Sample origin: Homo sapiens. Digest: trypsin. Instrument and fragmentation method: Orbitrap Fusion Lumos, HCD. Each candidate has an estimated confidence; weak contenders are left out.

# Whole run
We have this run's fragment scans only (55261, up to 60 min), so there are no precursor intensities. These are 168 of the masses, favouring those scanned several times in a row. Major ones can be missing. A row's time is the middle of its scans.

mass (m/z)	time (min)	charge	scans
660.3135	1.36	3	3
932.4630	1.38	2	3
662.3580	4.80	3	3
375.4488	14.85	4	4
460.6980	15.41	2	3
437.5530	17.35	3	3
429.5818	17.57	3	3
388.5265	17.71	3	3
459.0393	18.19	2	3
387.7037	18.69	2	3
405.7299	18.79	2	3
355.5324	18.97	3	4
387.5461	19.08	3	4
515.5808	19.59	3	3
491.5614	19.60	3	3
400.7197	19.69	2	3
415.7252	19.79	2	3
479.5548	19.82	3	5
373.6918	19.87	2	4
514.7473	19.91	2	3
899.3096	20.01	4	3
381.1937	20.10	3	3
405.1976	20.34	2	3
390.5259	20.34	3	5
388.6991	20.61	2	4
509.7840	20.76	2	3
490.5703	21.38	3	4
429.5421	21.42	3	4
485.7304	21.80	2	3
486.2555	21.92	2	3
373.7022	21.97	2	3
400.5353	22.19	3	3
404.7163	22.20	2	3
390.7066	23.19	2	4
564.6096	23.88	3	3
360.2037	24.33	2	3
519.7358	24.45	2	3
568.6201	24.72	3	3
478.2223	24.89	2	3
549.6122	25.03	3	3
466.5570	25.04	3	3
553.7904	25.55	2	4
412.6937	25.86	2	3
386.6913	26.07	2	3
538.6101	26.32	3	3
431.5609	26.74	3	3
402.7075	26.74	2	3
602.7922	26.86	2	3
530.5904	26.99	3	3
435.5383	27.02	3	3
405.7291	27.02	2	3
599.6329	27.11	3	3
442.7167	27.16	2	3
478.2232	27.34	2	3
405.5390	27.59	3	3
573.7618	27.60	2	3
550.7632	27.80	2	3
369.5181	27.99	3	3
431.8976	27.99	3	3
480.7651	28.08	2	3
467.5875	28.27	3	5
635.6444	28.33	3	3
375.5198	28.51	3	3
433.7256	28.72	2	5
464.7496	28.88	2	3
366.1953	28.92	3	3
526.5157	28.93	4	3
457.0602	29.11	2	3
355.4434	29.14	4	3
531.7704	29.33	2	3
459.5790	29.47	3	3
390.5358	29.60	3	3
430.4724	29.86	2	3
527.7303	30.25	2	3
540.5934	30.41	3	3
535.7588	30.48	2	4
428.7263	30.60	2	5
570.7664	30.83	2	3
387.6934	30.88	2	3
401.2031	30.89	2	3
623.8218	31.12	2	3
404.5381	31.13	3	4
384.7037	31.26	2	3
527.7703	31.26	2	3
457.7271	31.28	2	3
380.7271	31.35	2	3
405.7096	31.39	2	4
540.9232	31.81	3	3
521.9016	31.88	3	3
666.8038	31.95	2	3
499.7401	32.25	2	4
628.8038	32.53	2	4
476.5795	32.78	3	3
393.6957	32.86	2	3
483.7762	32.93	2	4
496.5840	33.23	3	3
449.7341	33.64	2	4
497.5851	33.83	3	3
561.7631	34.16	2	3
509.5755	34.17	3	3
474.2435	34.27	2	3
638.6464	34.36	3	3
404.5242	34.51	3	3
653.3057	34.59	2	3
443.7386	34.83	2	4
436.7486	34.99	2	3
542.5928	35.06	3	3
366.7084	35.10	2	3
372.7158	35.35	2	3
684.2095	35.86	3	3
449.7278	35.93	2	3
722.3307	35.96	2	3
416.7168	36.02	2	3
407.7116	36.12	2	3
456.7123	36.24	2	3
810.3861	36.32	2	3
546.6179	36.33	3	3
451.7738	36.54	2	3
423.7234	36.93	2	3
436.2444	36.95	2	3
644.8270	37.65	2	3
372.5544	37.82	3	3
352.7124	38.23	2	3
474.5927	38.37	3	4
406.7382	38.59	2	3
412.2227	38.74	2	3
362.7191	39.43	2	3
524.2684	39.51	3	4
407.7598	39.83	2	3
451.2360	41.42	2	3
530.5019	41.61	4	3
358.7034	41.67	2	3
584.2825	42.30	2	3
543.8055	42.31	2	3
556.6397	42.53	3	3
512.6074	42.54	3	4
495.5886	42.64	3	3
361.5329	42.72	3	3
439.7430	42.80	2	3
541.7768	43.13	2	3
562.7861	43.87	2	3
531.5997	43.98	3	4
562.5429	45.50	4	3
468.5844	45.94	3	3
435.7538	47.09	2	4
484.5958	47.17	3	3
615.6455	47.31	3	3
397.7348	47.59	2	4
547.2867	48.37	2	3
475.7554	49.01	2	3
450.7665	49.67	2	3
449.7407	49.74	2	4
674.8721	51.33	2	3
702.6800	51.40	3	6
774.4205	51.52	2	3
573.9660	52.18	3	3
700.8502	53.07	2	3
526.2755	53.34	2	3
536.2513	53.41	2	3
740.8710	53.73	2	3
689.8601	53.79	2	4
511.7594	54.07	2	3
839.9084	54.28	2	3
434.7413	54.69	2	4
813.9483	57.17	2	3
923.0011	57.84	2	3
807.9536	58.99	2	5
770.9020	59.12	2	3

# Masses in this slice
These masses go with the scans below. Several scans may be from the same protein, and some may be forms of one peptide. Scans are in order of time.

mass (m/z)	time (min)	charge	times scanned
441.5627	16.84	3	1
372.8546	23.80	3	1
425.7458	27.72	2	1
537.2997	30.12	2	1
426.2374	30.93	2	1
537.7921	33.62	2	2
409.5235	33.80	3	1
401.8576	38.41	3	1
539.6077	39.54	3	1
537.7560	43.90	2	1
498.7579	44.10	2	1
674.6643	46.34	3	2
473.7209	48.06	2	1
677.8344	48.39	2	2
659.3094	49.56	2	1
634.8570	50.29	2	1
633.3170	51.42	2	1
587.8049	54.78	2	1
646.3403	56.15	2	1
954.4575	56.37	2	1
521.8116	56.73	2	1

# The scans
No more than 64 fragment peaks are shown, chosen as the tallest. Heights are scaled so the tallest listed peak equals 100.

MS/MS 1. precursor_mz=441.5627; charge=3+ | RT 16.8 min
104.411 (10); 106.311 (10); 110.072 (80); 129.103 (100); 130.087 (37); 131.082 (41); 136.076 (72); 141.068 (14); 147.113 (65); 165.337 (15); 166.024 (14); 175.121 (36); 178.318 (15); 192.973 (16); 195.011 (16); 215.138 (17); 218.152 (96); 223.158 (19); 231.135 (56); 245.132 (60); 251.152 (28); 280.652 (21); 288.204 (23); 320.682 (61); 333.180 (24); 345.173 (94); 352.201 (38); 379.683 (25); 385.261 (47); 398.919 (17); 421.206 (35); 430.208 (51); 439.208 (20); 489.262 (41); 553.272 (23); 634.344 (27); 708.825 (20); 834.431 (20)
Call: HLTHAQ[Deamidated]STLDAK
Posterior probability: 99%
Could also be: none in contention
From: 3-beta-hydroxysteroid-Delta(8),Delta(7)-isomerase (EBP, Q15125)
Fragment matches:
104.411 (10) none; 106.311 (10) none; 110.072 (80) immonium H; 129.103 (100) y1-H2O; 130.087 (37) y1-NH3; 131.082 (41) none; 136.076 (72) none; 141.068 (14) none; 147.113 (65) y1; 165.337 (15) none; 166.024 (14) none; 175.121 (36) none; 178.318 (15) none; 192.973 (16) none; 195.011 (16) none; 215.138 (17) none; 218.152 (96) y2; 223.158 (19) a2; 231.135 (56) none; 245.132 (60) b4(2+); 251.152 (28) b2; 280.652 (21) b5(2+); 288.204 (23) none; 320.682 (61) none; 333.180 (24) y3; 345.173 (94) b6(2+); 352.201 (38) b3; 379.683 (25) b7-H2O(2+); 385.261 (47) none; 398.919 (17) none; 421.206 (35) none; 430.208 (51) b8-H2O(2+); 439.208 (20) b8(2+); 489.262 (41) b4; 553.272 (23) b10(2+); 634.344 (27) y6; 708.825 (20) none; 834.431 (20) y8

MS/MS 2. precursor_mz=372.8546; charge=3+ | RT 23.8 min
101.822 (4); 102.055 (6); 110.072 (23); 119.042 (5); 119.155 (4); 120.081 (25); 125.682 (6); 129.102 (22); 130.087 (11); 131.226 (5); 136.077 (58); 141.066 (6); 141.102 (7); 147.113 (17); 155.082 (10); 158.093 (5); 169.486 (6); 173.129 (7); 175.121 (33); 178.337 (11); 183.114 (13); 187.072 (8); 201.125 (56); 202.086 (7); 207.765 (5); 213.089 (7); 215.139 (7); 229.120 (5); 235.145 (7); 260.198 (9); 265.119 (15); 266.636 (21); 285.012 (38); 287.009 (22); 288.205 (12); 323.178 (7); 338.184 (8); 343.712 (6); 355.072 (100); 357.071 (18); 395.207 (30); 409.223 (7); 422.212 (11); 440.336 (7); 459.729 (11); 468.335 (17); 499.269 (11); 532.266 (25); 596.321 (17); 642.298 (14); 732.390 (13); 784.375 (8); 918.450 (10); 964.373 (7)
Call: TPGESLHGYR
Posterior probability: 99%
Could also be: none in contention
From: Transmembrane protein 214 (TMEM214, Q6NUQ4)
Fragment matches:
101.822 (4) none; 102.055 (6) immonium E; 110.072 (23) immonium H; 119.042 (5) none; 119.155 (4) none; 120.081 (25) none; 125.682 (6) none; 129.102 (22) none; 130.087 (11) none; 131.226 (5) none; 136.077 (58) immonium Y; 141.066 (6) none; 141.102 (7) none; 147.113 (17) none; 155.082 (10) none; 158.093 (5) y1-NH3; 169.486 (6) none; 173.129 (7) none; 175.121 (33) y1; 178.337 (11) none; 183.114 (13) none; 187.072 (8) none; 201.125 (56) none; 202.086 (7) none; 207.765 (5) none; 213.089 (7) none; 215.139 (7) none; 229.120 (5) none; 235.145 (7) none; 260.198 (9) none; 265.119 (15) none; 266.636 (21) y4(2+); 285.012 (38) none; 287.009 (22) none; 288.205 (12) none; 323.178 (7) y5(2+); 338.184 (8) y2; 343.712 (6) none; 355.072 (100) none; 357.071 (18) none; 395.207 (30) y3; 409.223 (7) none; 422.212 (11) y7-H2O(2+); 440.336 (7) none; 459.729 (11) y8(2+); 468.335 (17) none; 499.269 (11) none; 532.266 (25) y4; 596.321 (17) none; 642.298 (14) none; 732.390 (13) y6; 784.375 (8) none; 918.450 (10) y8; 964.373 (7) none

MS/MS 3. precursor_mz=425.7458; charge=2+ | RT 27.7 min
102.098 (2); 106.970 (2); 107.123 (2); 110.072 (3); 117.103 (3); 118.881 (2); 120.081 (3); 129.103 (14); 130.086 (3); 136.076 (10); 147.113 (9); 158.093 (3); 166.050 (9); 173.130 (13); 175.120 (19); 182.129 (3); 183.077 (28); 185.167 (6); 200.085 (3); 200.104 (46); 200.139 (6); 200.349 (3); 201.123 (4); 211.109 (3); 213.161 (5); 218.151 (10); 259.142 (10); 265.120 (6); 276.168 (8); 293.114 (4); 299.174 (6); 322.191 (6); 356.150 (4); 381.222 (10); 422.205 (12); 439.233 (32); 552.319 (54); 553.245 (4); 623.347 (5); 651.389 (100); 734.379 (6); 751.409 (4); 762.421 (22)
Call: AQVIYTR
Posterior probability: 99%
Could also be: none in contention
From: Small ribosomal subunit protein eS25 (RPS25, P62851)
Fragment matches:
102.098 (2) none; 106.970 (2) none; 107.123 (2) none; 110.072 (3) none; 117.103 (3) none; 118.881 (2) none; 120.081 (3) none; 129.103 (14) none; 130.086 (3) none; 136.076 (10) immonium Y; 147.113 (9) none; 158.093 (3) y1-NH3; 166.050 (9) none; 173.130 (13) none; 175.120 (19) y1; 182.129 (3) none; 183.077 (28) b2-NH3; 185.167 (6) int VI-CO; 200.085 (3) none; 200.104 (46) b2; 200.139 (6) none; 200.349 (3) none; 201.123 (4) none; 211.109 (3) none; 213.161 (5) int VI; 218.151 (10) none; 259.142 (10) y2-NH3; 265.120 (6) int YT; 276.168 (8) y2; 293.114 (4) none; 299.174 (6) b3; 322.191 (6) none; 356.150 (4) none; 381.222 (10) y6-H2O(2+); 422.205 (12) y3-NH3; 439.233 (32) y3; 552.319 (54) y4; 553.245 (4) none; 623.347 (5) none; 651.389 (100) y5; 734.379 (6) none; 751.409 (4) none; 762.421 (22) y6-NH3

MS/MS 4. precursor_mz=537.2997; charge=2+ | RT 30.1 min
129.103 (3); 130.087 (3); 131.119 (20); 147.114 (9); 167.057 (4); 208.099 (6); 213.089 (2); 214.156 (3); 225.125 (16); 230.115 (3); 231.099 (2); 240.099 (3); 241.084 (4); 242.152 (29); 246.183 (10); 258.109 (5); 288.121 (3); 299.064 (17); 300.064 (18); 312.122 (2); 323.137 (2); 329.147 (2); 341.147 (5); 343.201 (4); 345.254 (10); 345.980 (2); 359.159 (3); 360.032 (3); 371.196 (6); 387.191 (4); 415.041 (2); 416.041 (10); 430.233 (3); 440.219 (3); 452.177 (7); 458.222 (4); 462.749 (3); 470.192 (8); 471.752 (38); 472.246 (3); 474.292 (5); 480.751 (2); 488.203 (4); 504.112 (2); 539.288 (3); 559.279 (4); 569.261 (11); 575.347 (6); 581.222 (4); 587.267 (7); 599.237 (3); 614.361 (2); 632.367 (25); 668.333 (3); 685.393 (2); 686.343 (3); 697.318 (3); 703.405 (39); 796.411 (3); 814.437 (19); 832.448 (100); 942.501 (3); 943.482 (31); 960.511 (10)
Call: IQEAGTEVVK
Posterior probability: 99%
Could also be: none in contention
From: Malate dehydrogenase, mitochondrial (MDH2, P40926)
Fragment matches:
129.103 (3) y1-H2O; 130.087 (3) y1-NH3; 131.119 (20) none; 147.114 (9) y1; 167.057 (4) none; 208.099 (6) none; 213.089 (2) int TE-H2O; 214.156 (3) a2; 225.125 (16) b2-NH3; 230.115 (3) int AGT; 231.099 (2) int TE; 240.099 (3) int QE-H2O; 241.084 (4) none; 242.152 (29) b2; 246.183 (10) y2; 258.109 (5) int QE; 288.121 (3) int GTE; 299.064 (17) none; 300.064 (18) none; 312.122 (2) none; 323.137 (2) none; 329.147 (2) int QEA; 341.147 (5) none; 343.201 (4) a3; 345.254 (10) y3; 345.980 (2) none; 359.159 (3) int EAGT; 360.032 (3) none; 371.196 (6) b3; 387.191 (4) int GTEV; 415.041 (2) none; 416.041 (10) none; 430.233 (3) none; 440.219 (3) none; 452.177 (7) none; 458.222 (4) none; 462.749 (3) none; 470.192 (8) none; 471.752 (38) y9-H2O(2+); 472.246 (3) y9-NH3(2+); 474.292 (5) y4; 480.751 (2) y9(2+); 488.203 (4) none; 504.112 (2) none; 539.288 (3) none; 559.279 (4) none; 569.261 (11) none; 575.347 (6) y5; 581.222 (4) none; 587.267 (7) none; 599.237 (3) none; 614.361 (2) y6-H2O; 632.367 (25) y6; 668.333 (3) none; 685.393 (2) y7-H2O; 686.343 (3) none; 697.318 (3) none; 703.405 (39) y7; 796.411 (3) none; 814.437 (19) y8-H2O; 832.448 (100) y8; 942.501 (3) y9-H2O; 943.482 (31) y9-NH3; 960.511 (10) y9

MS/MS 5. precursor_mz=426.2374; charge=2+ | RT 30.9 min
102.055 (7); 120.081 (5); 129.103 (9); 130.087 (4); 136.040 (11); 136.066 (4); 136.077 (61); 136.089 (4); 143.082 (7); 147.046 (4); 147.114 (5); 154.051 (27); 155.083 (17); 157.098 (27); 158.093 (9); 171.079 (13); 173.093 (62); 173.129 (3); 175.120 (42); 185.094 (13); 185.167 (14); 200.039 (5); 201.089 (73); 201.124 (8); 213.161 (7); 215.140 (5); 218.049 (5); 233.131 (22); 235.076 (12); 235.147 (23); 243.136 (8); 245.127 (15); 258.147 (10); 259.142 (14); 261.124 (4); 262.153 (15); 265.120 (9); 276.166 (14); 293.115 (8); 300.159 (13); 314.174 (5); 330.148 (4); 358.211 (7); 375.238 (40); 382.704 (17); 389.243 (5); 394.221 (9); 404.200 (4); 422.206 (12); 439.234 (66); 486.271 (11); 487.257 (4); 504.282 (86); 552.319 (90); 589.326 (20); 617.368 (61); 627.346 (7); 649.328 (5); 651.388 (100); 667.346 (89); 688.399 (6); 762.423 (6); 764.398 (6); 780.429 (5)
Relative to scan 3, this peptide measures about 0.98 Da heavier. Recurring here: scan 3's y1, y2, y3, y4 and y5. Moved by the same mass: scan 3's b2 to 201.089, b3 to 300.159.
Call: AQ[Deamidated]VIYTR
Posterior probability: 99%
Could also be: none in contention
From: Small ribosomal subunit protein eS25 (RPS25, P62851)
Fragment matches:
102.055 (7) none; 120.081 (5) none; 129.103 (9) none; 130.087 (4) none; 136.040 (11) none; 136.066 (4) none; 136.077 (61) immonium Y; 136.089 (4) none; 143.082 (7) none; 147.046 (4) none; 147.114 (5) none; 154.051 (27) none; 155.083 (17) none; 157.098 (27) none; 158.093 (9) y1-NH3; 171.079 (13) none; 173.093 (62) a2; 173.129 (3) none; 175.120 (42) y1; 185.094 (13) none; 185.167 (14) int VI-CO; 200.039 (5) none; 201.089 (73) b2; 201.124 (8) none; 213.161 (7) int VI; 215.140 (5) none; 218.049 (5) none; 233.131 (22) none; 235.076 (12) none; 235.147 (23) none; 243.136 (8) none; 245.127 (15) none; 258.147 (10) none; 259.142 (14) y2-NH3; 261.124 (4) none; 262.153 (15) none; 265.120 (9) int YT; 276.166 (14) y2; 293.115 (8) none; 300.159 (13) b3; 314.174 (5) none; 330.148 (4) none; 358.211 (7) none; 375.238 (40) none; 382.704 (17) none; 389.243 (5) none; 394.221 (9) none; 404.200 (4) none; 422.206 (12) y3-NH3; 439.234 (66) y3; 486.271 (11) none; 487.257 (4) none; 504.282 (86) none; 552.319 (90) y4; 589.326 (20) none; 617.368 (61) none; 627.346 (7) none; 649.328 (5) none; 651.388 (100) y5; 667.346 (89) none; 688.399 (6) none; 762.423 (6) y6-H2O; 764.398 (6) none; 780.429 (5) y6

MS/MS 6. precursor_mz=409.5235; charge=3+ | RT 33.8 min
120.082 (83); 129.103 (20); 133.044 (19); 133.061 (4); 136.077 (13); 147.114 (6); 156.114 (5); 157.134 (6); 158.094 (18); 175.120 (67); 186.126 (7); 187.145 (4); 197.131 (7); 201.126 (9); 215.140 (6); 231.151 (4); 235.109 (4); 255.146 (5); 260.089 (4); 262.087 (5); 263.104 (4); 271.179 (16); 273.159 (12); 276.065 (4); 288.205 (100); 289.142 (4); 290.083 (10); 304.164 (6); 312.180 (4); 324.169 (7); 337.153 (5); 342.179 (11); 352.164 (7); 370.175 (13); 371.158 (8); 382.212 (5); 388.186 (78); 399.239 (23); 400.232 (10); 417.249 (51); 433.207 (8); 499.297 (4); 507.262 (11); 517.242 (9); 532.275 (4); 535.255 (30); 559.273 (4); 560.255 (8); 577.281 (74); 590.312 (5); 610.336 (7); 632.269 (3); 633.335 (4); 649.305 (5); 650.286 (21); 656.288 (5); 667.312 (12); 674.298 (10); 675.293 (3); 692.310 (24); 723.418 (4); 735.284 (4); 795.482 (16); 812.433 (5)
Call: KGSDFDC[Carbamidomethyl]ELR
Posterior probability: 99%
Could also be: none in contention
From: Heterogeneous nuclear ribonucleoprotein K (HNRNPK, P61978)
Fragment matches:
120.082 (83) immonium F; 129.103 (20) none; 133.044 (19) immonium C(cam); 133.061 (4) none; 136.077 (13) none; 147.114 (6) none; 156.114 (5) none; 157.134 (6) none; 158.094 (18) y1-NH3; 175.120 (67) y1; 186.126 (7) b2; 187.145 (4) none; 197.131 (7) none; 201.126 (9) none; 215.140 (6) none; 231.151 (4) none; 235.109 (4) int DF-CO; 255.146 (5) b3-H2O; 260.089 (4) int GSD; 262.087 (5) int C[Carbamidomethyl]E-CO; 263.104 (4) int DF; 271.179 (16) y2-NH3; 273.159 (12) b3; 276.065 (4) int DC[Carbamidomethyl]; 288.205 (100) y2; 289.142 (4) y4(2+); 290.083 (10) int C[Carbamidomethyl]E; 304.164 (6) none; 312.180 (4) none; 324.169 (7) none; 337.153 (5) none; 342.179 (11) none; 352.164 (7) none; 370.175 (13) b4-H2O; 371.158 (8) b4-NH3; 382.212 (5) none; 388.186 (78) b4; 399.239 (23) y3-H2O; 400.232 (10) none; 417.249 (51) y3; 433.207 (8) none; 499.297 (4) none; 507.262 (11) a5; 517.242 (9) b5-H2O; 532.275 (4) none; 535.255 (30) b5; 559.273 (4) y4-H2O; 560.255 (8) y4-NH3; 577.281 (74) y4; 590.312 (5) none; 610.336 (7) none; 632.269 (3) b6-H2O; 633.335 (4) none; 649.305 (5) none; 650.286 (21) b6; 656.288 (5) none; 667.312 (12) none; 674.298 (10) y5-H2O; 675.293 (3) none; 692.310 (24) y5; 723.418 (4) none; 735.284 (4) none; 795.482 (16) none; 812.433 (5) none

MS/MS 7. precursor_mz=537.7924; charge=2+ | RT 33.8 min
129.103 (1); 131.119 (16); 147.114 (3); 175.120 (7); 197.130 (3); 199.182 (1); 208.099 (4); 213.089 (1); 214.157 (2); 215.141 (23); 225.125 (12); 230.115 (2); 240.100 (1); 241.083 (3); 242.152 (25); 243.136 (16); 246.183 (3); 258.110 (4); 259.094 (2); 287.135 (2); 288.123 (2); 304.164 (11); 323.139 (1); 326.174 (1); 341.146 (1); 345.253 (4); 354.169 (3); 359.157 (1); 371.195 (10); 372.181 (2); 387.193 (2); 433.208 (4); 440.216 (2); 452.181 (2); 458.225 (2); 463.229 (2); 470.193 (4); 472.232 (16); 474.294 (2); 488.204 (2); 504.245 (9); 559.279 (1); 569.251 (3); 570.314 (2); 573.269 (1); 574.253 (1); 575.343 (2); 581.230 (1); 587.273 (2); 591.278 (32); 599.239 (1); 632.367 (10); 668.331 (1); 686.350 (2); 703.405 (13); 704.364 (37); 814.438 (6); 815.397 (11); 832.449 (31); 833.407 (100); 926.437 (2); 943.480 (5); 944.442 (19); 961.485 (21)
Compared with scan 4, the neutral mass is about 0.99 Da heavier. Shared peaks include that scan's y1, y2, y3, y4, y5, y6, y7 and y8. Moved by the same mass: scan 4's b2 to 243.136, b3 to 372.181, y9 to 961.485.
Call: IQ[Deamidated]EAGTEVVK
Posterior probability: 98%
Could also be: none in contention
From: Malate dehydrogenase, mitochondrial (MDH2, P40926)
Fragment matches:
129.103 (1) y1-H2O; 131.119 (16) none; 147.114 (3) y1; 175.120 (7) none; 197.130 (3) none; 199.182 (1) none; 208.099 (4) none; 213.089 (1) none; 214.157 (2) none; 215.141 (23) a2; 225.125 (12) b2-H2O; 230.115 (2) int AGT; 240.100 (1) int EAG-H2O; 241.083 (3) none; 242.152 (25) none; 243.136 (16) b2; 246.183 (3) y2; 258.110 (4) int EAG; 259.094 (2) none; 287.135 (2) none; 288.123 (2) int GTE; 304.164 (11) none; 323.139 (1) none; 326.174 (1) none; 341.146 (1) none; 345.253 (4) y3; 354.169 (3) b3-H2O; 359.157 (1) int EAGT; 371.195 (10) none; 372.181 (2) b3; 387.193 (2) int GTEV; 433.208 (4) none; 440.216 (2) none; 452.181 (2) none; 458.225 (2) none; 463.229 (2) none; 470.193 (4) none; 472.232 (16) none; 474.294 (2) y4; 488.204 (2) none; 504.245 (9) none; 559.279 (1) none; 569.251 (3) none; 570.314 (2) none; 573.269 (1) none; 574.253 (1) none; 575.343 (2) y5; 581.230 (1) none; 587.273 (2) none; 591.278 (32) none; 599.239 (1) none; 632.367 (10) y6; 668.331 (1) none; 686.350 (2) none; 703.405 (13) y7; 704.364 (37) none; 814.438 (6) y8-H2O; 815.397 (11) none; 832.449 (31) y8; 833.407 (100) none; 926.437 (2) none; 943.480 (5) y9-H2O; 944.442 (19) none; 961.485 (21) y9

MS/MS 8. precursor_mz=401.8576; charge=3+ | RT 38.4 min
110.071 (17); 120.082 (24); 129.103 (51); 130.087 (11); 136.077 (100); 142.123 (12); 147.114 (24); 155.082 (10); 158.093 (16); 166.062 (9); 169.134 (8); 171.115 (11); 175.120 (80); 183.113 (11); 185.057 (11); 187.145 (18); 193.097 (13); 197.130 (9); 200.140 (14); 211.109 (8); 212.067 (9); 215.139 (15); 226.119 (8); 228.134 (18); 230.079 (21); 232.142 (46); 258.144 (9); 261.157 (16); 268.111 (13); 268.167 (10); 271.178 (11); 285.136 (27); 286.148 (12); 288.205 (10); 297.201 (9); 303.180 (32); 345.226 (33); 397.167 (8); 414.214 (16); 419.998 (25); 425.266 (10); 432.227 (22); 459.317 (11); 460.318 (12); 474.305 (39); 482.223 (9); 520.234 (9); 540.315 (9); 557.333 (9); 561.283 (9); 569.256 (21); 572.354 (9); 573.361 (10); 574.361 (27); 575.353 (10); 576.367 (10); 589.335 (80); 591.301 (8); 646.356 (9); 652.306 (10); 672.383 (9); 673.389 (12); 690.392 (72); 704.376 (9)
Call: KEDVYSC[Carbamidomethyl]FR
Posterior probability: 40%
Could also be: none in contention
From: Dihydroxyacetone phosphate acyltransferase (GNPAT, O15228), if the peptide is right
Fragment matches:
110.071 (17) none; 120.082 (24) immonium F; 129.103 (51) none; 130.087 (11) none; 136.077 (100) immonium Y; 142.123 (12) none; 147.114 (24) none; 155.082 (10) none; 158.093 (16) y1-NH3; 166.062 (9) none; 169.134 (8) none; 171.115 (11) none; 175.120 (80) y1; 183.113 (11) none; 185.057 (11) none; 187.145 (18) none; 193.097 (13) none; 197.130 (9) none; 200.140 (14) none; 211.109 (8) none; 212.067 (9) none; 215.139 (15) none; 226.119 (8) none; 228.134 (18) none; 230.079 (21) none; 232.142 (46) none; 258.144 (9) b2; 261.157 (16) none; 268.111 (13) none; 268.167 (10) none; 271.178 (11) none; 285.136 (27) none; 286.148 (12) none; 288.205 (10) none; 297.201 (9) none; 303.180 (32) none; 345.226 (33) none; 397.167 (8) none; 414.214 (16) none; 419.998 (25) none; 425.266 (10) none; 432.227 (22) none; 459.317 (11) none; 460.318 (12) none; 474.305 (39) none; 482.223 (9) y3; 520.234 (9) none; 540.315 (9) none; 557.333 (9) none; 561.283 (9) none; 569.256 (21) y4; 572.354 (9) none; 573.361 (10) none; 574.361 (27) none; 575.353 (10) none; 576.367 (10) none; 589.335 (80) none; 591.301 (8) none; 646.356 (9) none; 652.306 (10) none; 672.383 (9) none; 673.389 (12) none; 690.392 (72) none; 704.376 (9) none

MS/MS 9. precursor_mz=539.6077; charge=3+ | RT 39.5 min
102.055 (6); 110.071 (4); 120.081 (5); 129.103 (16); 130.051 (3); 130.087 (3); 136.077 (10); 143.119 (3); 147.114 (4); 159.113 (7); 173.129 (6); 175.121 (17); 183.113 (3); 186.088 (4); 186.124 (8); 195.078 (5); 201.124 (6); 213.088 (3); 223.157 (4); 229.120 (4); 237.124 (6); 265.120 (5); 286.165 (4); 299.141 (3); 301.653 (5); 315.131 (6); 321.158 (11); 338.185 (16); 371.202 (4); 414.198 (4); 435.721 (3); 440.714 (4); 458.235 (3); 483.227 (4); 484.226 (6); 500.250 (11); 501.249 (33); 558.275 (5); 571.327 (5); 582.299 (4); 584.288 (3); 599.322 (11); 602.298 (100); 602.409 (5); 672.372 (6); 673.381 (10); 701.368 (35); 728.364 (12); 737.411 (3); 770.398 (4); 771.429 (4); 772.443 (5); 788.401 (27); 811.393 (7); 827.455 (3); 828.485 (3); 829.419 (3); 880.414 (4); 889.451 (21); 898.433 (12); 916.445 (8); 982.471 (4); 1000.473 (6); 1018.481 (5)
Call: GKGQEVETSVTYYR
Posterior probability: 98%
Could also be: none in contention
From: Cytochrome b5 type B (CYB5B, O43169)
Fragment matches:
102.055 (6) immonium E; 110.071 (4) none; 120.081 (5) none; 129.103 (16) none; 130.051 (3) none; 130.087 (3) none; 136.077 (10) immonium Y; 143.119 (3) none; 147.114 (4) none; 159.113 (7) none; 173.129 (6) int VT-CO; 175.121 (17) y1; 183.113 (3) int VT-H2O; 186.088 (4) int GQ; 186.124 (8) b2; 195.078 (5) none; 201.124 (6) int VT; 213.088 (3) none; 223.157 (4) none; 229.120 (4) int EV; 237.124 (6) int TY-CO; 265.120 (5) int TY; 286.165 (4) none; 299.141 (3) none; 301.653 (5) y4(2+); 315.131 (6) int GQE; 321.158 (11) y2-NH3; 338.185 (16) y2; 371.202 (4) none; 414.198 (4) int GQEV; 435.721 (3) none; 440.714 (4) none; 458.235 (3) none; 483.227 (4) b5-NH3; 484.226 (6) y3-NH3; 500.250 (11) b5; 501.249 (33) y3; 558.275 (5) none; 571.327 (5) a6; 582.299 (4) b6-NH3; 584.288 (3) y4-H2O; 599.322 (11) b6; 602.298 (100) y4; 602.409 (5) none; 672.372 (6) none; 673.381 (10) none; 701.368 (35) y5; 728.364 (12) b7; 737.411 (3) none; 770.398 (4) none; 771.429 (4) none; 772.443 (5) none; 788.401 (27) y6; 811.393 (7) b8-H2O; 827.455 (3) none; 828.485 (3) none; 829.419 (3) b8; 880.414 (4) none; 889.451 (21) y7; 898.433 (12) b9-H2O; 916.445 (8) b9; 982.471 (4) none; 1000.473 (6) y8-H2O; 1018.481 (5) none

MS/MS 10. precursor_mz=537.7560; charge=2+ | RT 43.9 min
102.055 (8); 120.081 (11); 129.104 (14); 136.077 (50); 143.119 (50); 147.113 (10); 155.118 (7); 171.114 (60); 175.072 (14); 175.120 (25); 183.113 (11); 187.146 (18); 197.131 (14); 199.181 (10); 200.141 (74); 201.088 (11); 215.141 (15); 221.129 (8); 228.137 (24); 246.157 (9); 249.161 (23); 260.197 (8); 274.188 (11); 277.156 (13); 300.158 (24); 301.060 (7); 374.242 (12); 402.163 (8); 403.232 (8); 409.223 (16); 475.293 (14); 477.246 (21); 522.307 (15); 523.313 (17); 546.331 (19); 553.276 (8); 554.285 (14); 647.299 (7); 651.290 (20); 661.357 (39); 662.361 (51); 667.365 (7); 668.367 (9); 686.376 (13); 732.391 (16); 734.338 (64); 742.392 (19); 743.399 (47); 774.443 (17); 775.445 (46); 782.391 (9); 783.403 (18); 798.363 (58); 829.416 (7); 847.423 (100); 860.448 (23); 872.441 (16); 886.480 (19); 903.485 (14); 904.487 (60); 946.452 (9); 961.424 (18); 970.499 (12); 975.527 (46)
Call: unknown

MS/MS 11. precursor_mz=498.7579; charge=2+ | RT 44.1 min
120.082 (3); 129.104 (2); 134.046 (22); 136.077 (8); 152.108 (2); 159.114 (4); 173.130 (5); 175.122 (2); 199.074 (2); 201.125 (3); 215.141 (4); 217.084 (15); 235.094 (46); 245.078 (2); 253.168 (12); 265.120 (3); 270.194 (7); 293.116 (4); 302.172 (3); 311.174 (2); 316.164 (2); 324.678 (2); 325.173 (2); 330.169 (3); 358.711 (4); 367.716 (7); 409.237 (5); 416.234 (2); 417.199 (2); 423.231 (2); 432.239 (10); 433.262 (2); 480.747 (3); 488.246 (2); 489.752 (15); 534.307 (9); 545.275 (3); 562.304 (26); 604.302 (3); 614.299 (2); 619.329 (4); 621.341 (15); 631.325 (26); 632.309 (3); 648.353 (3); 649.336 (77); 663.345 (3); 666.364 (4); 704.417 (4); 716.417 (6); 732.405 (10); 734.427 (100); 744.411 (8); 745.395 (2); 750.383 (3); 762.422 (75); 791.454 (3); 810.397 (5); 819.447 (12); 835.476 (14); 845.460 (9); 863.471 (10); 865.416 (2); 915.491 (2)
Call: IRYESLTD
Posterior probability: 99%
Could also be: none in contention
From: Heat shock protein HSP 90-beta (HSP90AB1, P08238) (or a close relative)
Fragment matches:
120.082 (3) none; 129.104 (2) none; 134.046 (22) y1; 136.077 (8) immonium Y; 152.108 (2) none; 159.114 (4) none; 173.130 (5) int SL-CO; 175.122 (2) none; 199.074 (2) none; 201.125 (3) int SL; 215.141 (4) int LT; 217.084 (15) y2-H2O; 235.094 (46) y2; 245.078 (2) none; 253.168 (12) b2-NH3; 265.120 (3) int YE-CO; 270.194 (7) b2; 293.116 (4) int YE; 302.172 (3) int SLT; 311.174 (2) none; 316.164 (2) b5-H2O(2+); 324.678 (2) none; 325.173 (2) b5(2+); 330.169 (3) y3-H2O; 358.711 (4) none; 367.716 (7) none; 409.237 (5) none; 416.234 (2) b3-NH3; 417.199 (2) y4-H2O; 423.231 (2) b7-H2O(2+); 432.239 (10) b7(2+); 433.262 (2) b3; 480.747 (3) none; 488.246 (2) none; 489.752 (15) p-H2O(2+); 534.307 (9) a4; 545.275 (3) b4-NH3; 562.304 (26) b4; 604.302 (3) none; 614.299 (2) none; 619.329 (4) none; 621.341 (15) a5; 631.325 (26) b5-H2O; 632.309 (3) b5-NH3; 648.353 (3) none; 649.336 (77) b5; 663.345 (3) none; 666.364 (4) none; 704.417 (4) none; 716.417 (6) none; 732.405 (10) none; 734.427 (100) a6; 744.411 (8) b6-H2O; 745.395 (2) b6-NH3; 750.383 (3) none; 762.422 (75) b6; 791.454 (3) none; 810.397 (5) none; 819.447 (12) none; 835.476 (14) a7; 845.460 (9) b7-H2O; 863.471 (10) b7; 865.416 (2) y7-H2O; 915.491 (2) none

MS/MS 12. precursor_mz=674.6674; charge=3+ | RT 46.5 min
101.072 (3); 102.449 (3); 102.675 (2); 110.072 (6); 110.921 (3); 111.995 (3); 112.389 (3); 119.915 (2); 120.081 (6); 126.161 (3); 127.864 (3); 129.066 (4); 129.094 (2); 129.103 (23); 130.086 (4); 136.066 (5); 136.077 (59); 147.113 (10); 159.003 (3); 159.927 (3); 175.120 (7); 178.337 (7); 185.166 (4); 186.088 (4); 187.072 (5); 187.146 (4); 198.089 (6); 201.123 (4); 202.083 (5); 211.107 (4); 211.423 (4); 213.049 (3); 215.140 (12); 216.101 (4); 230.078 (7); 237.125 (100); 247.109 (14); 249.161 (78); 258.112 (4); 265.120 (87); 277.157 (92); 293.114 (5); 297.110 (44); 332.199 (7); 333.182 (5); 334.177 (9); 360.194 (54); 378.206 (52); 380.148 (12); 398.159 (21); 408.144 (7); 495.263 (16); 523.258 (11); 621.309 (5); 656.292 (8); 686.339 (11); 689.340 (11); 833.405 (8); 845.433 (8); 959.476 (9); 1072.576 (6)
Call: no peptide assigned

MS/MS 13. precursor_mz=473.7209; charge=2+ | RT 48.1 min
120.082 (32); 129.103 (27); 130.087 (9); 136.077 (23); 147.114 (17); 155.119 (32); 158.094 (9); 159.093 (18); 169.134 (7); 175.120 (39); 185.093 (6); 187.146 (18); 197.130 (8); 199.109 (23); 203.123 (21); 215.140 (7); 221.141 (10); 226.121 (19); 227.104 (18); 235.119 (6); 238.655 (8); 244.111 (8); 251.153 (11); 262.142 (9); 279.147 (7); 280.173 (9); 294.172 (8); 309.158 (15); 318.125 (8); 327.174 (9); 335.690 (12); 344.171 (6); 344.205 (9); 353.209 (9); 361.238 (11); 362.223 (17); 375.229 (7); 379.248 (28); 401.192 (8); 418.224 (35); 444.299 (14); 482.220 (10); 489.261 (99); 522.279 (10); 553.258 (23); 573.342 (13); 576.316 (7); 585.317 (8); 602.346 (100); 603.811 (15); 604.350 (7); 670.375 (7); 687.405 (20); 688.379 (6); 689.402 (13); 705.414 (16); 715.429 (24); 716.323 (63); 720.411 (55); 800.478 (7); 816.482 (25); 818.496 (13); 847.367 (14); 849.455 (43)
Call: VMYAFC[Carbamidomethyl]R
Posterior probability: 99%
Could also be: none in contention
From: Drebrin-like protein (DBNL, Q9UJU6)
Fragment matches:
120.082 (32) immonium F; 129.103 (27) none; 130.087 (9) none; 136.077 (23) immonium Y; 147.114 (17) none; 155.119 (32) none; 158.094 (9) y1-NH3; 159.093 (18) none; 169.134 (7) none; 175.120 (39) y1; 185.093 (6) none; 187.146 (18) none; 197.130 (8) none; 199.109 (23) none; 203.123 (21) a2; 215.140 (7) none; 221.141 (10) none; 226.121 (19) none; 227.104 (18) none; 235.119 (6) none; 238.655 (8) none; 244.111 (8) none; 251.153 (11) none; 262.142 (9) none; 279.147 (7) none; 280.173 (9) none; 294.172 (8) none; 309.158 (15) none; 318.125 (8) y2-NH3; 327.174 (9) none; 335.690 (12) none; 344.171 (6) none; 344.205 (9) none; 353.209 (9) none; 361.238 (11) none; 362.223 (17) none; 375.229 (7) none; 379.248 (28) none; 401.192 (8) none; 418.224 (35) none; 444.299 (14) none; 482.220 (10) y3; 489.261 (99) none; 522.279 (10) none; 553.258 (23) y4; 573.342 (13) none; 576.316 (7) none; 585.317 (8) none; 602.346 (100) none; 603.811 (15) none; 604.350 (7) none; 670.375 (7) none; 687.405 (20) none; 688.379 (6) none; 689.402 (13) none; 705.414 (16) none; 715.429 (24) none; 716.323 (63) y5; 720.411 (55) none; 800.478 (7) none; 816.482 (25) none; 818.496 (13) none; 847.367 (14) y6; 849.455 (43) none
Probable second peptide in the scan: KIHPQTIIAGWR, charge 3, m/z 473.95; its peaks: b3 379.248, y3 418.224, y4 489.261, y5 602.346, y6 715.429, y7 816.482, b7 818.496

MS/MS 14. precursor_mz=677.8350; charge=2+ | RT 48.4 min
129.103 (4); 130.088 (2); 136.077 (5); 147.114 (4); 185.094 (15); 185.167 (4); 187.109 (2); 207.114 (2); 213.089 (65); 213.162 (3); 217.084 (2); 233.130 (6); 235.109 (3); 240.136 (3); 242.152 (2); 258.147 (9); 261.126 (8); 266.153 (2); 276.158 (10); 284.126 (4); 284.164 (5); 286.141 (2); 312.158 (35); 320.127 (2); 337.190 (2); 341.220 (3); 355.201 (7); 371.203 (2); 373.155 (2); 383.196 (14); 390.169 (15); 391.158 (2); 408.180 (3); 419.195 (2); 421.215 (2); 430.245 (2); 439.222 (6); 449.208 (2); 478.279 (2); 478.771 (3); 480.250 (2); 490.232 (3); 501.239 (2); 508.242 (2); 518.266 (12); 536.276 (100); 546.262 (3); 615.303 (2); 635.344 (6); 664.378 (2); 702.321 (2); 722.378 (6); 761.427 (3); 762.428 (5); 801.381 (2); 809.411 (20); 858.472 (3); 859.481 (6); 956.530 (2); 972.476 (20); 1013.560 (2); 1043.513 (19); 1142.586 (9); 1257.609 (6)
Call: PDVAYSSVPYEK
Posterior probability: 99%
Could also be: none in contention
From: Leukotriene A-4 hydrolase (LTA4H, P09960)
Fragment matches:
129.103 (4) y1-H2O; 130.088 (2) y1-NH3; 136.077 (5) immonium Y; 147.114 (4) y1; 185.094 (15) a2; 185.167 (4) none; 187.109 (2) int SV; 207.114 (2) int AY-CO; 213.089 (65) b2; 213.162 (3) none; 217.084 (2) none; 233.130 (6) int PY-CO; 235.109 (3) int AY; 240.136 (3) none; 242.152 (2) none; 258.147 (9) y2-H2O; 261.126 (8) int PY; 266.153 (2) none; 276.158 (10) y2; 284.126 (4) none; 284.164 (5) a3; 286.141 (2) int DVA; 312.158 (35) b3; 320.127 (2) none; 337.190 (2) none; 341.220 (3) none; 355.201 (7) a4; 371.203 (2) none; 373.155 (2) none; 383.196 (14) b4; 390.169 (15) int PYE; 391.158 (2) none; 408.180 (3) none; 419.195 (2) none; 421.215 (2) y3-H2O; 430.245 (2) none; 439.222 (6) y3; 449.208 (2) int DVAY; 478.279 (2) none; 478.771 (3) none; 480.250 (2) none; 490.232 (3) none; 501.239 (2) none; 508.242 (2) none; 518.266 (12) y4-H2O; 536.276 (100) y4; 546.262 (3) b5; 615.303 (2) none; 635.344 (6) y5; 664.378 (2) none; 702.321 (2) b7-H2O; 722.378 (6) y6; 761.427 (3) none; 762.428 (5) none; 801.381 (2) b8-H2O; 809.411 (20) y7; 858.472 (3) none; 859.481 (6) none; 956.530 (2) none; 972.476 (20) y8; 1013.560 (2) none; 1043.513 (19) y9; 1142.586 (9) y10; 1257.609 (6) y11

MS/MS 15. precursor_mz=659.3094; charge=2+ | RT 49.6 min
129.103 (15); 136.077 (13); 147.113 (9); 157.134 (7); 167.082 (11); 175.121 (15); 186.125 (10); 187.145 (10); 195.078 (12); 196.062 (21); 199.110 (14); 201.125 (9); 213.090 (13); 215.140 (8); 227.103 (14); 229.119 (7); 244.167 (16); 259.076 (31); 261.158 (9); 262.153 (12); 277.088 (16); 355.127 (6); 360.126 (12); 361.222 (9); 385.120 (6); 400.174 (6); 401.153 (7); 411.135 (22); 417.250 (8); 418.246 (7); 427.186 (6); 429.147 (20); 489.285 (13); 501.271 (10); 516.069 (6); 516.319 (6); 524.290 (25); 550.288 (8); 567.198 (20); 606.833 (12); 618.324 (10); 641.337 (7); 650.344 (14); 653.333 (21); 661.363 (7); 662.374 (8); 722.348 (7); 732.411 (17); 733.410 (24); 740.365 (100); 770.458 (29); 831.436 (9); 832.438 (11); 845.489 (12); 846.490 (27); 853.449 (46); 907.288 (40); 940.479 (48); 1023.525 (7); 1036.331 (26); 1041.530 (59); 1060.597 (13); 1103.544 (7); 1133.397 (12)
Call: EM[Oxidation]TSLSEYVSR
Posterior probability: 99%
Could also be: none in contention
From: Heat shock protein HSP 90-beta (HSP90AB1, P08238)
Fragment matches:
129.103 (15) none; 136.077 (13) immonium Y; 147.113 (9) none; 157.134 (7) none; 167.082 (11) none; 175.121 (15) y1; 186.125 (10) none; 187.145 (10) none; 195.078 (12) none; 196.062 (21) none; 199.110 (14) none; 201.125 (9) int SL; 213.090 (13) b2-CH4SO; 215.140 (8) none; 227.103 (14) none; 229.119 (7) none; 244.167 (16) none; 259.076 (31) b2-H2O; 261.158 (9) none; 262.153 (12) y2; 277.088 (16) b2; 355.127 (6) none; 360.126 (12) b3-H2O; 361.222 (9) y3; 385.120 (6) none; 400.174 (6) none; 401.153 (7) none; 411.135 (22) none; 417.250 (8) none; 418.246 (7) none; 427.186 (6) none; 429.147 (20) none; 489.285 (13) none; 501.271 (10) none; 516.069 (6) none; 516.319 (6) none; 524.290 (25) y4; 550.288 (8) none; 567.198 (20) none; 606.833 (12) none; 618.324 (10) none; 641.337 (7) none; 650.344 (14) none; 653.333 (21) y5; 661.363 (7) none; 662.374 (8) none; 722.348 (7) y6-H2O; 732.411 (17) none; 733.410 (24) none; 740.365 (100) y6; 770.458 (29) none; 831.436 (9) none; 832.438 (11) none; 845.489 (12) none; 846.490 (27) none; 853.449 (46) y7; 907.288 (40) none; 940.479 (48) y8; 1023.525 (7) y9-H2O; 1036.331 (26) none; 1041.530 (59) y9; 1060.597 (13) none; 1103.544 (7) none; 1133.397 (12) none

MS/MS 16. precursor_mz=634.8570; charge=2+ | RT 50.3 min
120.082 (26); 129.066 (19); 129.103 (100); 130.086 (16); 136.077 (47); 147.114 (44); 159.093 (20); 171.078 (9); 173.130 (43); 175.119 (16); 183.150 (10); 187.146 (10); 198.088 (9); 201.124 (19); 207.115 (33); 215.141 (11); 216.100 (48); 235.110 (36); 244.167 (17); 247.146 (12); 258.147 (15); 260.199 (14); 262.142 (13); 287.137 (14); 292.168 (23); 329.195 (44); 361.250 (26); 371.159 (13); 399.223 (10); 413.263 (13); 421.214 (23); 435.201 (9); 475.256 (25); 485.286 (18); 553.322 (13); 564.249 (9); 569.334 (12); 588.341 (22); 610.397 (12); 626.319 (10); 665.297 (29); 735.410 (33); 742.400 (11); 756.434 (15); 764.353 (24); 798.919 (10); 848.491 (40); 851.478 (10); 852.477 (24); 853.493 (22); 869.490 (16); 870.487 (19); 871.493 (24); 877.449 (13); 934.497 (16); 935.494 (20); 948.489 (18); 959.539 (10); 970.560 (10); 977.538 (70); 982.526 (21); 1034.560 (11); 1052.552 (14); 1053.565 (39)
Call: YKQ[Deamidated]IFLGGVDK
Posterior probability: 99%
Could also be: none in contention
From: ADP/ATP translocase 2 (SLC25A5, P05141) (or a close relative)
Fragment matches:
120.082 (26) immonium F; 129.066 (19) none; 129.103 (100) y1-H2O; 130.086 (16) y1-NH3; 136.077 (47) immonium Y; 147.114 (44) y1; 159.093 (20) none; 171.078 (9) none; 173.130 (43) none; 175.119 (16) none; 183.150 (10) none; 187.146 (10) none; 198.088 (9) none; 201.124 (19) none; 207.115 (33) none; 215.141 (11) none; 216.100 (48) none; 235.110 (36) none; 244.167 (17) none; 247.146 (12) none; 258.147 (15) none; 260.199 (14) none; 262.142 (13) y2; 287.137 (14) none; 292.168 (23) b2; 329.195 (44) none; 361.250 (26) none; 371.159 (13) none; 399.223 (10) none; 413.263 (13) none; 421.214 (23) b3; 435.201 (9) none; 475.256 (25) y5; 485.286 (18) none; 553.322 (13) y10(2+); 564.249 (9) none; 569.334 (12) none; 588.341 (22) y6; 610.397 (12) none; 626.319 (10) none; 665.297 (29) none; 735.410 (33) y7; 742.400 (11) none; 756.434 (15) none; 764.353 (24) none; 798.919 (10) none; 848.491 (40) y8; 851.478 (10) b7; 852.477 (24) none; 853.493 (22) none; 869.490 (16) none; 870.487 (19) none; 871.493 (24) none; 877.449 (13) none; 934.497 (16) none; 935.494 (20) none; 948.489 (18) none; 959.539 (10) none; 970.560 (10) none; 977.538 (70) y9; 982.526 (21) none; 1034.560 (11) none; 1052.552 (14) none; 1053.565 (39) none

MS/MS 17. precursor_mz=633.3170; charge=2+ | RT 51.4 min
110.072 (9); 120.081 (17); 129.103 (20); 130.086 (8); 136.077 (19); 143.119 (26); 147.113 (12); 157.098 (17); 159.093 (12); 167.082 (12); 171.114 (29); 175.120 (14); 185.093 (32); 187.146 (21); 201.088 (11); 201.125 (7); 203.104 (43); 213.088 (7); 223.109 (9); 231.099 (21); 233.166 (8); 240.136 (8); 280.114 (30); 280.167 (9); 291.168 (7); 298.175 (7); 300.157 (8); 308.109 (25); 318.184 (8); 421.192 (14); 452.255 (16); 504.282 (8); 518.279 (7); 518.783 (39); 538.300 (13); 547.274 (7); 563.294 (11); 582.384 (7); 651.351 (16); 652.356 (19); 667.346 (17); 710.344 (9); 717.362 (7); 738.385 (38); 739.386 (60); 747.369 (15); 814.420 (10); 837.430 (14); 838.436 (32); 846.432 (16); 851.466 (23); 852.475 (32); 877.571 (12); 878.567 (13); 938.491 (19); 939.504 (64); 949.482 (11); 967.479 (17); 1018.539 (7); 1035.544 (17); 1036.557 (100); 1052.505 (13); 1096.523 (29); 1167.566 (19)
Call: VAEEWAQGTFK
Posterior probability: 90%
Could also be: none in contention
From: Argininosuccinate lyase (ASL, P04424)
Fragment matches:
110.072 (9) none; 120.081 (17) immonium F; 129.103 (20) y1-H2O; 130.086 (8) y1-NH3; 136.077 (19) none; 143.119 (26) a2; 147.113 (12) y1; 157.098 (17) none; 159.093 (12) immonium W; 167.082 (12) none; 171.114 (29) b2; 175.120 (14) none; 185.093 (32) none; 187.146 (21) none; 201.088 (11) none; 201.125 (7) none; 203.104 (43) none; 213.088 (7) none; 223.109 (9) none; 231.099 (21) none; 233.166 (8) none; 240.136 (8) none; 280.114 (30) none; 280.167 (9) none; 291.168 (7) none; 298.175 (7) none; 300.157 (8) b3; 308.109 (25) none; 318.184 (8) none; 421.192 (14) none; 452.255 (16) y4; 504.282 (8) none; 518.279 (7) none; 518.783 (39) none; 538.300 (13) none; 547.274 (7) none; 563.294 (11) none; 582.384 (7) none; 651.351 (16) y6; 652.356 (19) none; 667.346 (17) none; 710.344 (9) none; 717.362 (7) none; 738.385 (38) none; 739.386 (60) none; 747.369 (15) none; 814.420 (10) none; 837.430 (14) y7; 838.436 (32) none; 846.432 (16) none; 851.466 (23) none; 852.475 (32) none; 877.571 (12) none; 878.567 (13) none; 938.491 (19) none; 939.504 (64) none; 949.482 (11) none; 967.479 (17) none; 1018.539 (7) none; 1035.544 (17) none; 1036.557 (100) none; 1052.505 (13) none; 1096.523 (29) none; 1167.566 (19) none
Probable second peptide in the scan: TEPSIAEYTVR, charge 2, m/z 633.33; its peaks: y1 175.120, b2 231.099, y4 538.300, y5 667.346, y6 738.385, y7 851.466

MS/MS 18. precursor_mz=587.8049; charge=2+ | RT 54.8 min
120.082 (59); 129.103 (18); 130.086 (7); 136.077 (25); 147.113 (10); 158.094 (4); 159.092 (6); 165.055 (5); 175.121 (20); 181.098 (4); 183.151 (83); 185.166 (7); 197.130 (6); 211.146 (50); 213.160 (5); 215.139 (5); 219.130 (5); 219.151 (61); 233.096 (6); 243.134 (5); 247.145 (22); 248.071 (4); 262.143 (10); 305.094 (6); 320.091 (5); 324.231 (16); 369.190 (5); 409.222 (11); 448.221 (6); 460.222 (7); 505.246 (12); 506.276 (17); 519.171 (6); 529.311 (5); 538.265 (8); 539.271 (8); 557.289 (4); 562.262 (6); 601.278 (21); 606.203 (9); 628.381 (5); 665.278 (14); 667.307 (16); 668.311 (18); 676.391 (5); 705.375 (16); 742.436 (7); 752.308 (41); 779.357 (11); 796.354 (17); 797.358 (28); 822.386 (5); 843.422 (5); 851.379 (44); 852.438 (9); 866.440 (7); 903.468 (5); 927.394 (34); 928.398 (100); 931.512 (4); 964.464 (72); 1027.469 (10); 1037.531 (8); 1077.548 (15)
Call: PIIVSC[Carbamidomethyl]GWDK
Posterior probability: 99%
Could also be: none in contention
From: Small ribosomal subunit protein RACK1 (RACK1, P63244)
Fragment matches:
120.082 (59) none; 129.103 (18) y1-H2O; 130.086 (7) y1-NH3; 136.077 (25) none; 147.113 (10) y1; 158.094 (4) none; 159.092 (6) immonium W; 165.055 (5) none; 175.121 (20) none; 181.098 (4) none; 183.151 (83) a2; 185.166 (7) none; 197.130 (6) none; 211.146 (50) b2; 213.160 (5) none; 215.139 (5) none; 219.130 (5) none; 219.151 (61) none; 233.096 (6) none; 243.134 (5) none; 247.145 (22) none; 248.071 (4) none; 262.143 (10) y2; 305.094 (6) int SC[Carbamidomethyl]G; 320.091 (5) none; 324.231 (16) b3; 369.190 (5) none; 409.222 (11) none; 448.221 (6) y3; 460.222 (7) none; 505.246 (12) y4; 506.276 (17) none; 519.171 (6) int C[Carbamidomethyl]GWD; 529.311 (5) none; 538.265 (8) none; 539.271 (8) none; 557.289 (4) none; 562.262 (6) none; 601.278 (21) none; 606.203 (9) none; 628.381 (5) none; 665.278 (14) y5; 667.307 (16) none; 668.311 (18) none; 676.391 (5) none; 705.375 (16) none; 742.436 (7) none; 752.308 (41) y6; 779.357 (11) none; 796.354 (17) none; 797.358 (28) none; 822.386 (5) none; 843.422 (5) none; 851.379 (44) y7; 852.438 (9) none; 866.440 (7) none; 903.468 (5) none; 927.394 (34) none; 928.398 (100) none; 931.512 (4) none; 964.464 (72) y8; 1027.469 (10) none; 1037.531 (8) none; 1077.548 (15) y9

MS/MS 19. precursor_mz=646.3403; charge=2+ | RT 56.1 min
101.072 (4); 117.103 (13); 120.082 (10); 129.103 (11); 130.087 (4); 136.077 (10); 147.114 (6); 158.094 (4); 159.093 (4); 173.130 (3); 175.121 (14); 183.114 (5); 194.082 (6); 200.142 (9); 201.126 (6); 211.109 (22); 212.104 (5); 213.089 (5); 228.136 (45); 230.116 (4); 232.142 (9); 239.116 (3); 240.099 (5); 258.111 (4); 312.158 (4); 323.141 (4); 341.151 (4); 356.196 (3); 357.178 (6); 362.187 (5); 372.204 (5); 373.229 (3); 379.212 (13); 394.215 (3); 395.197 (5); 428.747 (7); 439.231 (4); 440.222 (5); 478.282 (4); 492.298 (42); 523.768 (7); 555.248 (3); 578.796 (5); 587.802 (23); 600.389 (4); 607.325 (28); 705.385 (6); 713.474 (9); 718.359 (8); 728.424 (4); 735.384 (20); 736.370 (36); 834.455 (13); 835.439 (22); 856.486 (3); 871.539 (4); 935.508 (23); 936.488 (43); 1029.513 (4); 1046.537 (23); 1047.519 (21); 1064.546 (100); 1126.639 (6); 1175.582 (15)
Call: VQQTVQ[Deamidated]DLFGR
Posterior probability: 95%
Could also be: none in contention
From: Stress-70 protein, mitochondrial (HSPA9, P38646)
Fragment matches:
101.072 (4) immonium Q; 117.103 (13) none; 120.082 (10) immonium F; 129.103 (11) none; 130.087 (4) none; 136.077 (10) none; 147.114 (6) none; 158.094 (4) y1-NH3; 159.093 (4) none; 173.130 (3) int TV-CO; 175.121 (14) y1; 183.114 (5) int TV-H2O; 194.082 (6) none; 200.142 (9) a2; 201.126 (6) int TV; 211.109 (22) b2-NH3; 212.104 (5) int QT-H2O; 213.089 (5) none; 228.136 (45) b2; 230.116 (4) int QT; 232.142 (9) y2; 239.116 (3) none; 240.099 (5) none; 258.111 (4) none; 312.158 (4) none; 323.141 (4) none; 341.151 (4) none; 356.196 (3) b3; 357.178 (6) none; 362.187 (5) y3-NH3; 372.204 (5) none; 373.229 (3) none; 379.212 (13) y3; 394.215 (3) none; 395.197 (5) none; 428.747 (7) none; 439.231 (4) b4-H2O; 440.222 (5) b4-NH3; 478.282 (4) none; 492.298 (42) y4; 523.768 (7) y9-H2O(2+); 555.248 (3) none; 578.796 (5) none; 587.802 (23) y10-H2O(2+); 600.389 (4) none; 607.325 (28) y5; 705.385 (6) none; 713.474 (9) none; 718.359 (8) y6-H2O; 728.424 (4) none; 735.384 (20) none; 736.370 (36) y6; 834.455 (13) none; 835.439 (22) y7; 856.486 (3) none; 871.539 (4) none; 935.508 (23) none; 936.488 (43) y8; 1029.513 (4) none; 1046.537 (23) y9-H2O; 1047.519 (21) y9-NH3; 1064.546 (100) y9; 1126.639 (6) none; 1175.582 (15) y10-NH3

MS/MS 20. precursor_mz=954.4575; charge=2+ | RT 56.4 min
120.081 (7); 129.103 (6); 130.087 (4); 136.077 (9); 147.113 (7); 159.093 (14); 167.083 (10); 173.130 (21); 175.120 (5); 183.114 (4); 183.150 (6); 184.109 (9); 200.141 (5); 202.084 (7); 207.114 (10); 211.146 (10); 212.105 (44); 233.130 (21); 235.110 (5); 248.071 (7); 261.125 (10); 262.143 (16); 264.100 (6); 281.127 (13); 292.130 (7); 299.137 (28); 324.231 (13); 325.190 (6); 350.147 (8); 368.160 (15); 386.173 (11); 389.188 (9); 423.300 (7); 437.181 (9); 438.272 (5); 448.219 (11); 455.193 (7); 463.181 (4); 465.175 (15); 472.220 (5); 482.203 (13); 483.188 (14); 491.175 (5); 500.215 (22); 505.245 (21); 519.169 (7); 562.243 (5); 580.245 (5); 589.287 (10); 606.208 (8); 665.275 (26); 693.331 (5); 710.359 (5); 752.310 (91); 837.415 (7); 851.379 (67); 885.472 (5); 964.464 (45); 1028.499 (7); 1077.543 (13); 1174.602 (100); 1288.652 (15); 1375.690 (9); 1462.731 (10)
Against scan 18, this peptide measures about 733.31 Da heavier. The peaks in common include scan 18's y2, y3, y4, y5, y6, y7, y8 and y9.
Call: FSPNSSNPIIVSC[Carbamidomethyl]GWDK
Posterior probability: 99%
Could also be: none in contention
From: Small ribosomal subunit protein RACK1 (RACK1, P63244)
Fragment matches:
120.081 (7) immonium F; 129.103 (6) y1-H2O; 130.087 (4) y1-NH3; 136.077 (9) none; 147.113 (7) y1; 159.093 (14) immonium W; 167.083 (10) none; 173.130 (21) none; 175.120 (5) none; 183.114 (4) none; 183.150 (6) int PI-CO; 184.109 (9) int PN-CO; 200.141 (5) none; 202.084 (7) int NS; 207.114 (10) a2; 211.146 (10) int PI; 212.105 (44) int PN; 233.130 (21) none; 235.110 (5) b2; 248.071 (7) int SC[Carbamidomethyl]; 261.125 (10) none; 262.143 (16) y2; 264.100 (6) none; 281.127 (13) int SPN-H2O; 292.130 (7) none; 299.137 (28) int SPN; 324.231 (13) int PII; 325.190 (6) int NPI; 350.147 (8) none; 368.160 (15) none; 386.173 (11) int SPNS; 389.188 (9) none; 423.300 (7) int PIIV; 437.181 (9) none; 438.272 (5) int NPII; 448.219 (11) y3; 455.193 (7) none; 463.181 (4) none; 465.175 (15) none; 472.220 (5) none; 482.203 (13) none; 483.188 (14) none; 491.175 (5) int SC[Carbamidomethyl]GW; 500.215 (22) int PNSSN; 505.245 (21) y4; 519.169 (7) int C[Carbamidomethyl]GWD; 562.243 (5) none; 580.245 (5) none; 589.287 (10) none; 606.208 (8) none; 665.275 (26) y5; 693.331 (5) none; 710.359 (5) none; 752.310 (91) y6; 837.415 (7) y15(2+); 851.379 (67) y7; 885.472 (5) none; 964.464 (45) y8; 1028.499 (7) none; 1077.543 (13) y9; 1174.602 (100) y10; 1288.652 (15) y11; 1375.690 (9) y12; 1462.731 (10) y13

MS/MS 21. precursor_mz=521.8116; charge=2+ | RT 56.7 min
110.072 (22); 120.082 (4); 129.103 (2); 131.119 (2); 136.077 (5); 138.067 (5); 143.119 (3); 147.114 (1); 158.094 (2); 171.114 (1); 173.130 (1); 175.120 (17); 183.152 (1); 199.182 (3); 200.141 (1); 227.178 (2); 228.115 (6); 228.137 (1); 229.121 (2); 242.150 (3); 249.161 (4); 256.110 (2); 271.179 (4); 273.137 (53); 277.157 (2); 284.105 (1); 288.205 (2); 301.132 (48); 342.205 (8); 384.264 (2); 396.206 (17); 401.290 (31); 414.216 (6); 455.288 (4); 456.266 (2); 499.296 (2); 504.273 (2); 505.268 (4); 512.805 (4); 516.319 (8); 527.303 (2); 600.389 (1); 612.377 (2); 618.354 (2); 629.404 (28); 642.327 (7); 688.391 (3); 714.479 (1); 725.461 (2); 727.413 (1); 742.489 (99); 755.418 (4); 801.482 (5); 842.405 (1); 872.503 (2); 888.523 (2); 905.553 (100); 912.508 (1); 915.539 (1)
Call: HYILDLLR
Posterior probability: 99%
Could also be: none in contention
From: Clustered mitochondria protein homolog (CLUH, O75153)
Fragment matches:
110.072 (22) immonium H; 120.082 (4) none; 129.103 (2) none; 131.119 (2) none; 136.077 (5) immonium Y; 138.067 (5) none; 143.119 (3) none; 147.114 (1) none; 158.094 (2) y1-NH3; 171.114 (1) none; 173.130 (1) none; 175.120 (17) y1; 183.152 (1) none; 199.182 (3) int IL-CO; 200.141 (1) none; 227.178 (2) int IL; 228.115 (6) none; 228.137 (1) none; 229.121 (2) int LD; 242.150 (3) none; 249.161 (4) int YI-CO; 256.110 (2) none; 271.179 (4) y2-NH3; 273.137 (53) a2; 277.157 (2) int YI; 284.105 (1) none; 288.205 (2) y2; 301.132 (48) b2; 342.205 (8) int ILD; 384.264 (2) y3-NH3; 396.206 (17) b3-H2O; 401.290 (31) y3; 414.216 (6) b3; 455.288 (4) int ILDL; 456.266 (2) none; 499.296 (2) y4-NH3; 504.273 (2) none; 505.268 (4) int YILD; 512.805 (4) p-H2O(2+); 516.319 (8) y4; 527.303 (2) b4; 600.389 (1) none; 612.377 (2) y5-NH3; 618.354 (2) none; 629.404 (28) y5; 642.327 (7) b5; 688.391 (3) none; 714.479 (1) none; 725.461 (2) y6-NH3; 727.413 (1) none; 742.489 (99) y6; 755.418 (4) b6; 801.482 (5) none; 842.405 (1) none; 872.503 (2) none; 888.523 (2) y7-NH3; 905.553 (100) y7; 912.508 (1) none; 915.539 (1) none

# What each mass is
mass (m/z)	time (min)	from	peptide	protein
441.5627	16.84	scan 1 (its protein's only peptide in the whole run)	HLTHAQ[Deamidated]STLDAK	EBP (rests on one peptide)
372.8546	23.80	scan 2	TPGESLHGYR	TMEM214
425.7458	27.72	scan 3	AQVIYTR	RPS25
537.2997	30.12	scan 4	IQEAGTEVVK	MDH2
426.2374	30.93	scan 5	AQ[Deamidated]VIYTR	RPS25
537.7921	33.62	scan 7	IQ[Deamidated]EAGTEVVK	MDH2
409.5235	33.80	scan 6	KGSDFDC[Carbamidomethyl]ELR	HNRNPK
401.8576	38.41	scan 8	KEDVYSC[Carbamidomethyl]FR (only a guess)	GNPAT, if the peptide is right
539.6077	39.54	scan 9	GKGQEVETSVTYYR	CYB5B
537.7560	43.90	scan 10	unlabelled	-
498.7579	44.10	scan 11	IRYESLTD	HSP90AB1 (or a close relative)
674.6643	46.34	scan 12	unlabelled	-
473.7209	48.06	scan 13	VMYAFC[Carbamidomethyl]R	DBNL
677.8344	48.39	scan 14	PDVAYSSVPYEK	LTA4H
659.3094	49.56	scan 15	EM[Oxidation]TSLSEYVSR	HSP90AB1
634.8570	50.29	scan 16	YKQ[Deamidated]IFLGGVDK	SLC25A5 (or a close relative)
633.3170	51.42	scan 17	VAEEWAQGTFK	ASL
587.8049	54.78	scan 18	PIIVSC[Carbamidomethyl]GWDK	RACK1
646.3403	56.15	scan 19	VQQTVQ[Deamidated]DLFGR	HSPA9
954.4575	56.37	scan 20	FSPNSSNPIIVSC[Carbamidomethyl]GWDK	RACK1
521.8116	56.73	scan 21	HYILDLLR	CLUH

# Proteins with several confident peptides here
- Scans 11 and 15: 2 peptides of Heat shock protein HSP 90-beta (HSP90AB1, P08238). These scans cover residues 54-61 and 465-475 of its 724 residues. 1 of the peptides could also come from a close relative.
- Scans 18 and 20: 2 peptides of Small ribosomal subunit protein RACK1 (RACK1, P63244). These scans cover residues 156-172 of its 317 residues.